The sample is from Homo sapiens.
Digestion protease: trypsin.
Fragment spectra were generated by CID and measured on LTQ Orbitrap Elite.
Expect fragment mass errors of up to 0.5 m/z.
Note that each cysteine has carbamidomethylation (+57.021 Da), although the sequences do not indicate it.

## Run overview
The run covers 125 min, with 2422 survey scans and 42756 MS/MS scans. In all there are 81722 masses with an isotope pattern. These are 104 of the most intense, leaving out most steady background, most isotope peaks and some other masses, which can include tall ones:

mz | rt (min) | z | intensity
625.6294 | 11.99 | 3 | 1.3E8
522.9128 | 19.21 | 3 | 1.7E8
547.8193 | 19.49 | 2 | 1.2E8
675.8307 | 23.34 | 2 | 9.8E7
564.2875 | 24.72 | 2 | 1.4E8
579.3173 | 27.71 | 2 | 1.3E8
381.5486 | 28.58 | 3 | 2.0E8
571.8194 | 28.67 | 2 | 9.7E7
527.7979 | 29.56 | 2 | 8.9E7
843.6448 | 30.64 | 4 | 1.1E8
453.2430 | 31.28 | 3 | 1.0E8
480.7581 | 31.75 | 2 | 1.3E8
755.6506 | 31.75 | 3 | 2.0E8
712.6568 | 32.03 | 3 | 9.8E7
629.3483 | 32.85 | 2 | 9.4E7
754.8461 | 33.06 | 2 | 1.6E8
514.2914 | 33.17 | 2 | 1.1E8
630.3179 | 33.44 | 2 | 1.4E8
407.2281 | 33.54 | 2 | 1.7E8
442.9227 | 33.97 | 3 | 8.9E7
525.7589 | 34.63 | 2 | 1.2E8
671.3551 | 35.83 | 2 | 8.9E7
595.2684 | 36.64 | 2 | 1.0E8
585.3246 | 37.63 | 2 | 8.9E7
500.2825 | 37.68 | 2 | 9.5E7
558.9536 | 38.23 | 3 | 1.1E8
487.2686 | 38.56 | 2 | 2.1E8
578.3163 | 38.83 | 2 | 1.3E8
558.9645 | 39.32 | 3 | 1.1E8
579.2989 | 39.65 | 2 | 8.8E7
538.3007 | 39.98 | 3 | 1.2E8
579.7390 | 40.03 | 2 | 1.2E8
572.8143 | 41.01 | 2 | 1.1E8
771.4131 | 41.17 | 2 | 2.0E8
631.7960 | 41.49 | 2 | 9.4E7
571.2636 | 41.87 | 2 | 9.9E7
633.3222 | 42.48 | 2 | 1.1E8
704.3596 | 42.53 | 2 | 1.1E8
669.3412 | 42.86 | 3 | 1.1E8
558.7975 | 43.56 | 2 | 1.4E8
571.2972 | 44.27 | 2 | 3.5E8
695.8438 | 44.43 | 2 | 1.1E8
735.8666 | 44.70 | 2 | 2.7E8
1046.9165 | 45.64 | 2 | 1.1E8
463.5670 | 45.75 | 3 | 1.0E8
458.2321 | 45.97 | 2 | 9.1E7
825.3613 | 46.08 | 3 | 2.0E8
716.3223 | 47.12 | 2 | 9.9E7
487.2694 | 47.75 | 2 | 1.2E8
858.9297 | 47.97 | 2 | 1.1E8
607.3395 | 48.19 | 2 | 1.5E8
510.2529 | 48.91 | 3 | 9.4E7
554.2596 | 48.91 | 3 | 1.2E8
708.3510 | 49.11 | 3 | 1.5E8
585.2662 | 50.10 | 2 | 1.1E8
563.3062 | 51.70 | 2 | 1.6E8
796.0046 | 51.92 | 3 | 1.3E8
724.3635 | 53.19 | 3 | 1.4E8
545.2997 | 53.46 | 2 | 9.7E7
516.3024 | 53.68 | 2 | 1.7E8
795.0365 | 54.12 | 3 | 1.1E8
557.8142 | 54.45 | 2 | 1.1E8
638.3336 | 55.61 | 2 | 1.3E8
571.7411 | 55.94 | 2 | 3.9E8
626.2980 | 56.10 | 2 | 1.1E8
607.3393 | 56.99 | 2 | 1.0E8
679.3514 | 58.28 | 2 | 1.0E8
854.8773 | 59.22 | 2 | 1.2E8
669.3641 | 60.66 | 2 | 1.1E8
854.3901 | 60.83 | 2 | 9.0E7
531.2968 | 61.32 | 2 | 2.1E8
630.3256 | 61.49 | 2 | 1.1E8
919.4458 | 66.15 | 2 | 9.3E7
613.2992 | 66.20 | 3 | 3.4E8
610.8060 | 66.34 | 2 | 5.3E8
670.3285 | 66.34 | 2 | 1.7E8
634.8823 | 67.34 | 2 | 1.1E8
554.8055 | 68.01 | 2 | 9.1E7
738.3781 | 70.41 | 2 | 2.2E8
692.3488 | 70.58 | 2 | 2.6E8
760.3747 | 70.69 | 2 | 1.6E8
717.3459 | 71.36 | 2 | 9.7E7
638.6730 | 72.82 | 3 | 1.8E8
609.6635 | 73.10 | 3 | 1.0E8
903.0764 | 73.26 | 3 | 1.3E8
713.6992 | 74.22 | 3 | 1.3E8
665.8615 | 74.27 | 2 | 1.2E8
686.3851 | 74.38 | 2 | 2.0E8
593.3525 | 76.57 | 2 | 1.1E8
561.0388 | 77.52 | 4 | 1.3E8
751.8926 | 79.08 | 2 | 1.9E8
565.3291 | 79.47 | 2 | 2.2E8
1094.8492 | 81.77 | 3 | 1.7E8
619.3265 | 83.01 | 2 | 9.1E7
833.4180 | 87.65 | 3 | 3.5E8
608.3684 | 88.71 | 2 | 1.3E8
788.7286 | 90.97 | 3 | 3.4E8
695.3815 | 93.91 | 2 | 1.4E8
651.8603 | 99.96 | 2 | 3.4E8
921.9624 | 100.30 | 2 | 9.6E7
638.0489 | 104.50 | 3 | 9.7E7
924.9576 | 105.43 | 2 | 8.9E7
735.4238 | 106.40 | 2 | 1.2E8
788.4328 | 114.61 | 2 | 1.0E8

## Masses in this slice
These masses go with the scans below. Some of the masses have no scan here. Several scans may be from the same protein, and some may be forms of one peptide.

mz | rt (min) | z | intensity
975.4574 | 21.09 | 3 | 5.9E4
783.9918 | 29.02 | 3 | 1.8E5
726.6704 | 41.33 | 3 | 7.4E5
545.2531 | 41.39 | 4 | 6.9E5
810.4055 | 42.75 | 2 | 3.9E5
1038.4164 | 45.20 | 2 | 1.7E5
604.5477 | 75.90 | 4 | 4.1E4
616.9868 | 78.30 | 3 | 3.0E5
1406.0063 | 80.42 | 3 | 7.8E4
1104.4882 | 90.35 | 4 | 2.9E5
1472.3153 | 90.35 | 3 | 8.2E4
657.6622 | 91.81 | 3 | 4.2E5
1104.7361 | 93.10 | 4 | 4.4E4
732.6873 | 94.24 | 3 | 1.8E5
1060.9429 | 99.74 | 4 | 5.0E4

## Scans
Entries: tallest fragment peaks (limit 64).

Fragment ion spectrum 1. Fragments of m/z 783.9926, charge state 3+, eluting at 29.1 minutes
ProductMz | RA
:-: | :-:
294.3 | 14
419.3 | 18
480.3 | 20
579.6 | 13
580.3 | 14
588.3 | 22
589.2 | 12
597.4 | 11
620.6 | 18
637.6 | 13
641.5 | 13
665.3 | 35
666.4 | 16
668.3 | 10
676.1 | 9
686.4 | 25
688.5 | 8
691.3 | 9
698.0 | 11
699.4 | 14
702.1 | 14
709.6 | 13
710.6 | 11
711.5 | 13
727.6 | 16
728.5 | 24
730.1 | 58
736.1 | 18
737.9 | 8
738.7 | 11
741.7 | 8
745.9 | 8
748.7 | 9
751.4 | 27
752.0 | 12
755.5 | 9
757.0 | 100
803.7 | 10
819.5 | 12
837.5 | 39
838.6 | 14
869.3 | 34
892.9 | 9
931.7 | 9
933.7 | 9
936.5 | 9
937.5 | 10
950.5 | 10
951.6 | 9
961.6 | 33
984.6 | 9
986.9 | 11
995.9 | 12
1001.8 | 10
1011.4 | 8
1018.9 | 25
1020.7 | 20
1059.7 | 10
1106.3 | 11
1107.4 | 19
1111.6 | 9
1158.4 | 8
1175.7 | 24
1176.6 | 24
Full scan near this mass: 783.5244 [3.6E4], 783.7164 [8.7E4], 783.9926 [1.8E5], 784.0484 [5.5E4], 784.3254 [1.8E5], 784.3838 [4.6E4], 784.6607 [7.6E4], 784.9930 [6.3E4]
Fragment annotation: y2 294.3, y4 480.3, y6 665.3, y8 837.5, y9 950.5, y12^2+ 686.4, y13^2+ 730.1, y14^2+ 803.7, y15^2+ 869.3, y17^2+ 961.6, y20^2+ 1111.6, b13^2+ 757.0, y8-H2O 819.5, y6 13C 666.4, y8 13C 838.6
Proposed peptide: QGENGQMM(+15.99)SCTCLGN(+0.98)GKGEFK
Confidence: 0.80
Alternatives: QGENGQM(+15.99)MSCTCLGN(+0.98)GKGEFK, 0.15
These differ only in where the modification sits.
From: Fibronectin (FN1, P02751)

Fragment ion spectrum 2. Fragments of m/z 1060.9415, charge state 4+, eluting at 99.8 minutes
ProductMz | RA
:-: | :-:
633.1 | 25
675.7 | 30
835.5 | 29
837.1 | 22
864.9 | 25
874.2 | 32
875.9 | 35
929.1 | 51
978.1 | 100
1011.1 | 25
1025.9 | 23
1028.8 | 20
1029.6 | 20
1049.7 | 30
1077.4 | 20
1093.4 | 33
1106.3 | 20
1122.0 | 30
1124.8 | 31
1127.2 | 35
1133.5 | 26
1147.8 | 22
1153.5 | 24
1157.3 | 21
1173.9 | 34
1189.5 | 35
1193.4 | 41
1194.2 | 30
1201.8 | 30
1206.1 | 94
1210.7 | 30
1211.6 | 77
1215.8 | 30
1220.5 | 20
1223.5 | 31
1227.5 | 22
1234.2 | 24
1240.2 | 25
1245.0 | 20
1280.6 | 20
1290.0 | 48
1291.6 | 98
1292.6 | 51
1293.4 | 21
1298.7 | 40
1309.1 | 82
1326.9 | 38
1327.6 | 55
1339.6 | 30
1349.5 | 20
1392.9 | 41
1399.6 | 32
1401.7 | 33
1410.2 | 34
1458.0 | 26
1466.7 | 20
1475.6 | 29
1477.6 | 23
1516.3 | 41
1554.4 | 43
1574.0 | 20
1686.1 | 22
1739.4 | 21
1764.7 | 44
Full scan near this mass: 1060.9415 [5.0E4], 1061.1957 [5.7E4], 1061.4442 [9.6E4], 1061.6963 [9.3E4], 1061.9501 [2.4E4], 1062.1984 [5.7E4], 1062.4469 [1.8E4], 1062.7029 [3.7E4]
Fragment annotation: none made
Proposed peptide: unidentified

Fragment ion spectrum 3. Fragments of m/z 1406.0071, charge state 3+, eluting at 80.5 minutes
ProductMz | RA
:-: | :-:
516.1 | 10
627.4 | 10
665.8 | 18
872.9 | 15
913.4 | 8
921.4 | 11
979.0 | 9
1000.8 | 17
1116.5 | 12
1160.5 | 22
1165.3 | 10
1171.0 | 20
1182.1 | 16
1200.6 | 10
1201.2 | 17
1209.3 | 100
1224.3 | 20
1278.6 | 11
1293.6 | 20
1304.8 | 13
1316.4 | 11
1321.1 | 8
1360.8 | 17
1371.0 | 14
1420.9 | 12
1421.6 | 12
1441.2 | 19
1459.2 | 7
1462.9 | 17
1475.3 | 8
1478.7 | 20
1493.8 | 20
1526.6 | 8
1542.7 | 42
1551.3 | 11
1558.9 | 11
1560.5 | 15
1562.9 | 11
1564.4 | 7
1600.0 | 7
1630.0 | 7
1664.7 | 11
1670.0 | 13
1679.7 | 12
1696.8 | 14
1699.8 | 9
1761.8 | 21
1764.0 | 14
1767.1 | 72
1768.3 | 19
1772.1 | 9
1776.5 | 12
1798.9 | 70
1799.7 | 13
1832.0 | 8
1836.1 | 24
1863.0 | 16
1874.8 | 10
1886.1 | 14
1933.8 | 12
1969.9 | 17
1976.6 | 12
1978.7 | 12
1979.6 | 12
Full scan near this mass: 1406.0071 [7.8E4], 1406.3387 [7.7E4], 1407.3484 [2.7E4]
Fragment annotation: y7 921.4, y10 1293.6, y11 1421.6, y12 1478.7, y14 1664.7, y15 1761.8, y21^2+ 1160.5, y22^2+ 1209.3, y28^3+ 1000.8, y33^2+ 1767.1, y34^3+ 1224.3, y35^2+ 1886.1, b17 1798.9, y5-H2O 627.4, y27-H2O^2+ 1462.9, b17 13C 1799.7
Proposed peptide: TPFVTHPGYDTGNGIQLPGTSGQQPSVGQQMIFEEHGFR with an M+1 precursor
Confidence: 0.55
Alternatives: TPFVTHPGYDTGN(+0.98)GIQLPGTSGQQPSVGQQMIFEEHGFR, 0.30
From: Fibronectin (FN1, P02751)

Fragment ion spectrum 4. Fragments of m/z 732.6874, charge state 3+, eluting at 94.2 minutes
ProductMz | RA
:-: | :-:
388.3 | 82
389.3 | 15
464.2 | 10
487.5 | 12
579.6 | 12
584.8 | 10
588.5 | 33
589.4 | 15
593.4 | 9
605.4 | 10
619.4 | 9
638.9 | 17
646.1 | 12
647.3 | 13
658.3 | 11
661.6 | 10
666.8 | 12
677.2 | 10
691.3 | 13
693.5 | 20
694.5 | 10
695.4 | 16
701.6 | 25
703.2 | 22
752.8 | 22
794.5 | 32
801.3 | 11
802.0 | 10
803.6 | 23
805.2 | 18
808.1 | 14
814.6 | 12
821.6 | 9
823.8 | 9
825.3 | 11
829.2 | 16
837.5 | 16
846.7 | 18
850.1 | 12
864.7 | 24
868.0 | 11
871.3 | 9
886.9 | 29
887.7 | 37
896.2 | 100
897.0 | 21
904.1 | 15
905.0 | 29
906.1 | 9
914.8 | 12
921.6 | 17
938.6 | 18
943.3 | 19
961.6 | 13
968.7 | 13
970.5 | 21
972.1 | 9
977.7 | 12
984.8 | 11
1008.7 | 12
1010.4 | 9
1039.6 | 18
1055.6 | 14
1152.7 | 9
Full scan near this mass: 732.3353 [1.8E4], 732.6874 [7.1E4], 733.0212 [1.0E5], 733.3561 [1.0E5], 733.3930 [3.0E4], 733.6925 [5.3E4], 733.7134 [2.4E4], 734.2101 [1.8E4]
Fragment annotation: y4 388.3, y5 487.5, y6 588.5, y8 864.7, y13^2+ 695.4, y15^2+ 752.8, y18^2+ 896.2, y19^2+ 977.7, b6 693.5, b9 921.6, b13^2+ 666.8, b15^2+ 805.2, b17^2+ 905.0, y4 13C 389.3, y6 13C 589.4, b6 13C 694.5
Proposed peptide: (+27.99)-ITYGETGGNSPVQEFTVPGSK
Confidence: 0.80
From: Fibronectin (FN1, P02751), if the peptide is right

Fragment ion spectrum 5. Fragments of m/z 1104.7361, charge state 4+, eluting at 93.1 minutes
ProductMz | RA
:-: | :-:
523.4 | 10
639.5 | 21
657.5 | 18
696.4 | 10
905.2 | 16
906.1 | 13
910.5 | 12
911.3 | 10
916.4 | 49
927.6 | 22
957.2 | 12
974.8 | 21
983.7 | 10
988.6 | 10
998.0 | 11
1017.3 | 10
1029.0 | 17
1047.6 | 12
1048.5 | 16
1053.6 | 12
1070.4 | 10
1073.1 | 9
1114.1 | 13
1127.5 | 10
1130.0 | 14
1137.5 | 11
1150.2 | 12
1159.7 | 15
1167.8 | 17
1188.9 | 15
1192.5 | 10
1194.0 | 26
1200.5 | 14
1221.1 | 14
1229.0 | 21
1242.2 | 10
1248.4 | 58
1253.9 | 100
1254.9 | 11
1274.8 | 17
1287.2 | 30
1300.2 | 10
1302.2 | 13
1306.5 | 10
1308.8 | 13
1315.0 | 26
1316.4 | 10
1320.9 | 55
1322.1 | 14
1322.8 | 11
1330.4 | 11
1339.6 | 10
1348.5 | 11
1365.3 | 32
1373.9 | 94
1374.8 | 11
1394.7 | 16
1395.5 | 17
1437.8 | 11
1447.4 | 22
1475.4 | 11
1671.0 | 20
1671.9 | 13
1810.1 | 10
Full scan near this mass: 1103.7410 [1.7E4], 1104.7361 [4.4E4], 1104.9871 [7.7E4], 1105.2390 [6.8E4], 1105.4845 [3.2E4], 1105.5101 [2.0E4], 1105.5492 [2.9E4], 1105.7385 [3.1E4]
Fragment annotation: y11 1348.5, y15^2+ 905.2, y19^2+ 1159.7, y21^2+ 1274.8, y23^2+ 1373.9, y24^2+ 1437.8, y27^3+ 1053.6, y30^3+ 1167.8, y33^3+ 1253.9, y34^3+ 1287.2, y35^3+ 1320.9, b6 657.5, b16 1671.0, b6-H2O 639.5, b7-H2O 696.4, b19-H2O^2+ 983.7, b9 or y23^3+ 916.4, b16 13C 1671.9
Proposed peptide: EEVVTVGN(+0.98)SVNEGLNQPTDDSCFDPYTVSHYAVGDEWER
Confidence: 0.25
Alternatives: EEVVTVGNSVN(+0.98)EGLNQPTDDSCFDPYTVSHYAVGDEWER, 0.15; EEVVTVGNSVNEGLN(+0.98)QPTDDSCFDPYTVSHYAVGDEWER, 0.10
These differ only in where the modification sits.
From: Fibronectin (FN1, P02751), if the peptide is right

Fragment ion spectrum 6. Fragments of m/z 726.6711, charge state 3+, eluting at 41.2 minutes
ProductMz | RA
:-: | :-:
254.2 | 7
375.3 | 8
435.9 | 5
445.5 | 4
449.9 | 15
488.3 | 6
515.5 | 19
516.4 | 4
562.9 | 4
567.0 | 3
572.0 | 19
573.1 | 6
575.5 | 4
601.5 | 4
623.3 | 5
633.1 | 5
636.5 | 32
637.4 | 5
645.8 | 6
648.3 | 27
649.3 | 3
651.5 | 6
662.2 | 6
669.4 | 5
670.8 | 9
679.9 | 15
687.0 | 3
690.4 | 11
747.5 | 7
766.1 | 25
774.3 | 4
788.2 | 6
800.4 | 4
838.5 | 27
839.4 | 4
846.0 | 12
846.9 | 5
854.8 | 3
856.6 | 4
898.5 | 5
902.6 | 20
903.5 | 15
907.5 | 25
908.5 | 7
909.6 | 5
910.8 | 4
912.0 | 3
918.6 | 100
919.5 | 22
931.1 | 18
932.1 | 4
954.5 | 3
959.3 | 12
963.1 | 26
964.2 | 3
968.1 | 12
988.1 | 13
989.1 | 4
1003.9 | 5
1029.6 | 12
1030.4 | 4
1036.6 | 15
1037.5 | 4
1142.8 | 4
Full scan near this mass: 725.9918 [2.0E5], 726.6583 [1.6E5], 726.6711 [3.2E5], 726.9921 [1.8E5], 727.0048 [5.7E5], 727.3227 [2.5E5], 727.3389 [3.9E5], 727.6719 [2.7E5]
Fragment annotation: y4 375.3, y5 488.3, y6 648.3, y7 747.5, y8 907.5, y9 1036.6, y10^2+ 575.5, y17^2+ 963.1, b2 254.2, b8 898.5, b8^2+ 449.9, b9 1029.6, b9^2+ 515.5, b10^2+ 572.0, b11^2+ 636.5, b13^2+ 766.1, b14^2+ 846.0, b15^2+ 902.6, b16^2+ 931.1, b17^2+ 988.1, y6 13C 649.3, y8 13C 908.5, b9 13C 1030.4, y9 13C 1037.5
Proposed peptide: RPHETGGYMLECVCLGNGK
Confidence: 0.99
From: Fibronectin (FN1, P02751)

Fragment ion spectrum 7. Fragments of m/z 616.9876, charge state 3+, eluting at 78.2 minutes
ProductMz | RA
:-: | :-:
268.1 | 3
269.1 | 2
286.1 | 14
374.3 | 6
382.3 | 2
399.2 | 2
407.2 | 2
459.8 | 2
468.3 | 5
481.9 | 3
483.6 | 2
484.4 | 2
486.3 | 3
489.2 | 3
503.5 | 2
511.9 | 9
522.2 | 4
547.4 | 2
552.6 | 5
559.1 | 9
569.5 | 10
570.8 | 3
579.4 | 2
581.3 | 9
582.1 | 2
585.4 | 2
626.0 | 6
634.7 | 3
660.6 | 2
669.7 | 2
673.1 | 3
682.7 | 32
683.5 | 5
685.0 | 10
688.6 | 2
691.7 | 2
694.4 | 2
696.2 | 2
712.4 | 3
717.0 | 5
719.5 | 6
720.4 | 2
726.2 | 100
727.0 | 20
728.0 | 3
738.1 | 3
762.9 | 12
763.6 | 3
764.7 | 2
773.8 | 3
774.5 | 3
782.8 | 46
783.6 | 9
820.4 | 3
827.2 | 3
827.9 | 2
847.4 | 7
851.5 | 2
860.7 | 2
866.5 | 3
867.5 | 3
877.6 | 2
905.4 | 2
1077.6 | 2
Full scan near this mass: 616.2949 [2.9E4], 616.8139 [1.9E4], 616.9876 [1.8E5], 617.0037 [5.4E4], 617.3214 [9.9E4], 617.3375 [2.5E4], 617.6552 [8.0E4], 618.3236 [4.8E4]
Fragment annotation: y3 374.3, y4 489.2, y6 719.5, y7 866.5, y8^2+ 511.9, y9^2+ 569.5, y10^2+ 626.0, y11^2+ 682.7, y12^2+ 726.2, y13^2+ 782.8, b2 286.1, b3 399.2, b4 486.3, b6 712.4, b2-H2O 268.1, b4-H2O 468.3, b5-H2O 581.3, b6-H2O 694.4, b5-H2O 13C 582.1, y6 13C 720.4
Proposed peptide: (+27.99)-EQLSLLDRFTEDAKR
Confidence: 0.85
From: Alpha-1-antichymotrypsin (SERPINA3, P01011)

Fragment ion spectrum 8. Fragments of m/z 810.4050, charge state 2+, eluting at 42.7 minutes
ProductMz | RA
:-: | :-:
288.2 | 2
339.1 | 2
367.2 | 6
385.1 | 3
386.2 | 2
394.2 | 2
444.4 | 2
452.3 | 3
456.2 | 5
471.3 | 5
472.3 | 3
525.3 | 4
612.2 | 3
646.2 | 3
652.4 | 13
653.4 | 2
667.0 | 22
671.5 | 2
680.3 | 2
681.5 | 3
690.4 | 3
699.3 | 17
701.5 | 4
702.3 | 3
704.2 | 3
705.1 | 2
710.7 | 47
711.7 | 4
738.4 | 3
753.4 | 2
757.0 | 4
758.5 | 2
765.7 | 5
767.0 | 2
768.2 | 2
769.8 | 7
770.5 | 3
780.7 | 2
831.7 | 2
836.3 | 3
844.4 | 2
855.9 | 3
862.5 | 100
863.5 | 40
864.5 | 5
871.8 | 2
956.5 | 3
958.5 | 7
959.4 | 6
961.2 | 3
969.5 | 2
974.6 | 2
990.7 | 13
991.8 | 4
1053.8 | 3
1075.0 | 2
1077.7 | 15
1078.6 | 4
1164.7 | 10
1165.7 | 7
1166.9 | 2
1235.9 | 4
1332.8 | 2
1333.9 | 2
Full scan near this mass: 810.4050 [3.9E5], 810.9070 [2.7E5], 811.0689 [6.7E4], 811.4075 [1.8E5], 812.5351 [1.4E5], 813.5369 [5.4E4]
Fragment annotation: y3 452.3, y5 652.4, y7 862.5, y8 990.7, y9 1077.7, y10 1164.7, y11 1235.9, y12 1332.8, y12^2+ 667.0, y13^2+ 710.7, b3 288.2, b4 385.1, b5 456.2, b8 758.5, b4-H2O 367.2, b6-H2O 525.3, b7-H2O 612.2, y5 13C 653.4, y7 13C 863.5, y8 13C 991.8, y9 13C 1078.6, y10 13C 1165.7, y12 13C 1333.9
Proposed peptide: (+27.99)-GDSPASSKPISINYR
Confidence: 0.85
From: Fibronectin (FN1, P02751)

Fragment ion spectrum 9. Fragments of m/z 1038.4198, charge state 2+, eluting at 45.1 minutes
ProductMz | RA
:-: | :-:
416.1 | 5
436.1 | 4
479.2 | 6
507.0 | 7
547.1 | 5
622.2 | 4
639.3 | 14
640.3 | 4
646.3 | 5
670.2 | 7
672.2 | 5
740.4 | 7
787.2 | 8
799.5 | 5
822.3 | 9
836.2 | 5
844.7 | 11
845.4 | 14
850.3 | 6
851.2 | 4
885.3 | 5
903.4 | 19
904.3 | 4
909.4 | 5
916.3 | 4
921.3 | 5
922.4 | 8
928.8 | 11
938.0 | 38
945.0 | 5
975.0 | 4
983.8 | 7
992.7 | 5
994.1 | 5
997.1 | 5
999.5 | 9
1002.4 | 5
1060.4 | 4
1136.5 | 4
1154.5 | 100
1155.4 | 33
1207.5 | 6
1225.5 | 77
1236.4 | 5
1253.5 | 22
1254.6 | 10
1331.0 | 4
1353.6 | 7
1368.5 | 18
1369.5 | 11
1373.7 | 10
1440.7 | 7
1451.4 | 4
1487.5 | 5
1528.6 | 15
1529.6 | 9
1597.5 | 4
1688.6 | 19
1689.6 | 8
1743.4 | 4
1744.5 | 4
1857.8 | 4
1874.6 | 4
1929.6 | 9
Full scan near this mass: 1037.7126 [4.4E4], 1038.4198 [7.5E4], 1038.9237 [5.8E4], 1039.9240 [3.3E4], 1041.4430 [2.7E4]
Fragment annotation: y5 670.2, y6 799.5, y8 999.5, y10 1225.5, y11 1353.6, y12 1440.7, y15^2+ 922.4, b4 507.0, b11^2+ 639.3, b16 1929.6, y10-H2O 1207.5, b9-NH3 1060.4, a4 479.2
Proposed peptide: (+27.99)-GFNCESKPEAEETCFDK
Confidence: 0.85
From: Fibronectin (FN1, P02751)

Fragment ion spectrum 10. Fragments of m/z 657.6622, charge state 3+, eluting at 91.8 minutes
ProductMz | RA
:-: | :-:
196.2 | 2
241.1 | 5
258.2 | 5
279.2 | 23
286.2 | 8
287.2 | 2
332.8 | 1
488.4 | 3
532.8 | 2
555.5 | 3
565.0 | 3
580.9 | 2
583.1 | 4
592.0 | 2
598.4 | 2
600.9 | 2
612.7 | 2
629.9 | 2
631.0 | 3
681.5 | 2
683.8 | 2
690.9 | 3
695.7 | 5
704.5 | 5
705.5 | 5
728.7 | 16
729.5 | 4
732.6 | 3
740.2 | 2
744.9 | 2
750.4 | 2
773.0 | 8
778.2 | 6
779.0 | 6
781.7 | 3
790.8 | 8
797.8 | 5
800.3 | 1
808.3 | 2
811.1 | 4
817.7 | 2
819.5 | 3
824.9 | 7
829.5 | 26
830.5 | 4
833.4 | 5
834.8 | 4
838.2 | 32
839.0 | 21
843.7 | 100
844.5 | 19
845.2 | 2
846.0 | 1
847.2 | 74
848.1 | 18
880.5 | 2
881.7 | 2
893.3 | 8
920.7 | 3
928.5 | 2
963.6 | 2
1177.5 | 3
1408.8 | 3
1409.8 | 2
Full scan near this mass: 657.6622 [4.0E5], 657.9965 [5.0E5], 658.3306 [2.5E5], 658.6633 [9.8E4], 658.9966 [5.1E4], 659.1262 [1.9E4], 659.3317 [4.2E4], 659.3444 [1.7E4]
Fragment annotation: y2 279.2, y12^2+ 728.7, y13^2+ 778.2, y14^2+ 843.7, y15^2+ 893.3, b2 286.2, b13^2+ 790.8, b14^2+ 847.2, b14-H2O^2+ 838.2, a2 258.2
Proposed peptide: WVMVPM(+15.99)MSLHHLTIPY
Confidence: 0.55
Alternatives: WVMVPMM(+15.99)SLHHLTIPY, 0.40
These differ only in where the modification sits.
From: Alpha-1-antichymotrypsin (SERPINA3, P01011)

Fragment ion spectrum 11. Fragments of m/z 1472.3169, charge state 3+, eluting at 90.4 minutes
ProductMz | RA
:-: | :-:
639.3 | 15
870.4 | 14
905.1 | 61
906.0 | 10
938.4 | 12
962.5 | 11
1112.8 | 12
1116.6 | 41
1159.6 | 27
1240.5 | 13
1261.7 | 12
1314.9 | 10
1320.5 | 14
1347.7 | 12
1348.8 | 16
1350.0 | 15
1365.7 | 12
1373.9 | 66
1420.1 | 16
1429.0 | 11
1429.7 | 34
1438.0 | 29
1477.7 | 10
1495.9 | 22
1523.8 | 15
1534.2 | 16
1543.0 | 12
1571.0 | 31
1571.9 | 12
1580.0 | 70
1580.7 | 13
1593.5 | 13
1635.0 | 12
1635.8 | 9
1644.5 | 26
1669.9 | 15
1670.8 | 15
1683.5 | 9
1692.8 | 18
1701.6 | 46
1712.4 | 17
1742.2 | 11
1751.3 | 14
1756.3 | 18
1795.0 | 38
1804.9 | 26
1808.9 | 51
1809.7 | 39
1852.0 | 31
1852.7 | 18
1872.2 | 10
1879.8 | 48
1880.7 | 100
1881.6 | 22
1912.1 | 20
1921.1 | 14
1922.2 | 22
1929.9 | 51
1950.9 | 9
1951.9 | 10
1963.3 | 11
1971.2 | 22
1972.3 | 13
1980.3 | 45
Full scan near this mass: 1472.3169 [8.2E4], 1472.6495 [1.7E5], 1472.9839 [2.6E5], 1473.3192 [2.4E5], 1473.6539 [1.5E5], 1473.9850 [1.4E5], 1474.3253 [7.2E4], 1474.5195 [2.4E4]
Fragment annotation: y10 1261.7, y11 1348.8, y15 1808.9, y15^2+ 905.1, y16^2+ 962.5, y19^2+ 1159.6, y23^2+ 1373.9, y24^2+ 1438.0, y27^2+ 1580.0, y28^2+ 1644.5, y29^2+ 1701.6, y33^2+ 1879.8, y35^2+ 1980.3, y35^3+ 1320.5, b16 1669.9, b28^2+ 1534.2, b36^2+ 1963.3, b6-H2O 639.3, b12-NH3 1240.5, b15-H2O 1523.8, b16 13C 1670.8, y15 13C 1809.7
Proposed peptide: EEVVTVGNSVNEGLNQPTDDSCFDPYTVSHYAVGDEWER
Confidence: 0.90
From: Fibronectin (FN1, P02751)

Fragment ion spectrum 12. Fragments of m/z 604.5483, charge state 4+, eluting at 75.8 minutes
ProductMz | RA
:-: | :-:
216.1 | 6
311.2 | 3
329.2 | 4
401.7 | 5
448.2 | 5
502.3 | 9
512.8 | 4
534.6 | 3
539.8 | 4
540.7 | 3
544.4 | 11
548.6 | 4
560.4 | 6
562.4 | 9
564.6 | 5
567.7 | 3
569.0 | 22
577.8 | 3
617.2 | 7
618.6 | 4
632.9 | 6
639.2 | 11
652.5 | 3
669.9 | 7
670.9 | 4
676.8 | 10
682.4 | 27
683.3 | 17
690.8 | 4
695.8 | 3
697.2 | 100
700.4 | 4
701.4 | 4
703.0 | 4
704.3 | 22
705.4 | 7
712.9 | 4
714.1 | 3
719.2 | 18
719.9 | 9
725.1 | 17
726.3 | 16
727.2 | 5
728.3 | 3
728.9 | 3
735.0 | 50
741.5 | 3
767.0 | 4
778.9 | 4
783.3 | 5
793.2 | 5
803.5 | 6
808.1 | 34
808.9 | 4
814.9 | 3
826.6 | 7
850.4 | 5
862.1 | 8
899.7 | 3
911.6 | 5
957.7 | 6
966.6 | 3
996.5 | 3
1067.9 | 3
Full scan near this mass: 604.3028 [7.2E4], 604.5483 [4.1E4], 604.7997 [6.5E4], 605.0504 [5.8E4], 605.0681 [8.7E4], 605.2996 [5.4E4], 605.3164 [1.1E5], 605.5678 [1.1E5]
Fragment annotation: y4 448.2, y6 682.4, y11^2+ 562.4, y15^2+ 808.1, y3-H2O 329.2, b3-NH3 311.2, b7-NH3 783.3
Proposed peptide: QQATQGWINTYPLSSGM(+15.99)STISK with an M+1 precursor
Confidence: 0.40
From: Phosphatidylinositol 4-kinase alpha (PI4KA, P42356), if the peptide is right

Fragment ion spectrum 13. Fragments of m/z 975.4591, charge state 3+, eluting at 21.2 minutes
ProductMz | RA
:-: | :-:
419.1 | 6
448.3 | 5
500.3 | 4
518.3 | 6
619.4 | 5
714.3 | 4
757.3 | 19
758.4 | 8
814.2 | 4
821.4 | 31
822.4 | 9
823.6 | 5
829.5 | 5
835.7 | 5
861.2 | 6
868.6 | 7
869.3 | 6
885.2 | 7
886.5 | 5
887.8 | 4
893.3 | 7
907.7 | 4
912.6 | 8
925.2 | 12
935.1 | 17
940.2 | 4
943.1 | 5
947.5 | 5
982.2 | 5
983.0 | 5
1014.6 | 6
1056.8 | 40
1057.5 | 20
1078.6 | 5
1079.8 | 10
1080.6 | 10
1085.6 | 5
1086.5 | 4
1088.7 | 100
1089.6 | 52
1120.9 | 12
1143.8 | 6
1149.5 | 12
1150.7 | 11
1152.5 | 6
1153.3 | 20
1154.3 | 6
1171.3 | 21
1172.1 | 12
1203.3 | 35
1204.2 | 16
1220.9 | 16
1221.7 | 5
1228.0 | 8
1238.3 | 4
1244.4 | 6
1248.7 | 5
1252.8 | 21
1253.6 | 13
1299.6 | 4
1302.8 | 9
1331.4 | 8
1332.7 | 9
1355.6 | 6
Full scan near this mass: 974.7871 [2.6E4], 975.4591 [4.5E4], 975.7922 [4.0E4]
Fragment annotation: y10 1149.5, b10 1248.7, b18^2+ 1088.7, b11-NH3 1332.7, b16-H2O^2+ 935.1, b18-H2O^2+ or b18-NH3^2+ 1079.8, y10 13C 1150.7
Proposed peptide: IGDTWRRPHETGGYM(+15.99)LECVCLGNGK with an M+2 precursor
Confidence: 0.25
From: Fibronectin (FN1, P02751), if the peptide is right

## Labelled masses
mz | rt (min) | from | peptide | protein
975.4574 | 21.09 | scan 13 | IGDTWRRPHETGGYM(+15.99)LECVCLGNGK with an M+2 precursor (only a guess) | FN1, if the peptide is right
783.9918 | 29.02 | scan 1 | QGENGQMM(+15.99)SCTCLGN(+0.98)GKGEFK (site uncertain) | FN1
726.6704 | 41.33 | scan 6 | RPHETGGYMLECVCLGNGK | FN1
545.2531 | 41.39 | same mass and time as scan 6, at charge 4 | RPHETGGYMLECVCLGNGK | FN1
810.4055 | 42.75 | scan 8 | (+27.99)-GDSPASSKPISINYR | FN1
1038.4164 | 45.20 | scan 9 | (+27.99)-GFNCESKPEAEETCFDK | FN1
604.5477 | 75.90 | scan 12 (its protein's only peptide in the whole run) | QQATQGWINTYPLSSGM(+15.99)STISK with an M+1 precursor (only a guess) | PI4KA, if the peptide is right (rests on one peptide)
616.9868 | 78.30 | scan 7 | (+27.99)-EQLSLLDRFTEDAKR | SERPINA3
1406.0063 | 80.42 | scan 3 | TPFVTHPGYDTGNGIQLPGTSGQQPSVGQQMIFEEHGFR with an M+1 precursor (modification uncertain) | FN1
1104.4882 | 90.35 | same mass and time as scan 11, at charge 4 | EEVVTVGNSVNEGLNQPTDDSCFDPYTVSHYAVGDEWER | FN1
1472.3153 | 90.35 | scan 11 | EEVVTVGNSVNEGLNQPTDDSCFDPYTVSHYAVGDEWER | FN1
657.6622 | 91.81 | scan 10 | WVMVPM(+15.99)MSLHHLTIPY (site uncertain) | SERPINA3
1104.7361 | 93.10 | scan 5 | EEVVTVGN(+0.98)SVNEGLNQPTDDSCFDPYTVSHYAVGDEWER (only a guess) | FN1, if the peptide is right
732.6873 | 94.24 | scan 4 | (+27.99)-ITYGETGGNSPVQEFTVPGSK (uncertain) | FN1, if the peptide is right
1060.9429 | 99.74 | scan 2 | unassigned | -

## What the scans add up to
- Scans 1, 3, 6, 8, 9 and 11: 6 peptides of Fibronectin (FN1, P02751). These scans cover residues 84-100, 156-174, 1616-1630, 2111-2149, 2276-2314 and 2358-2378 of its 2477 residues. Scans 4, 5 and 13 may belong here too.
- Scans 7 and 10: 2 peptides of Alpha-1-antichymotrypsin (SERPINA3, P01011). These scans cover residues 145-159 and 238-253 of its 423 residues.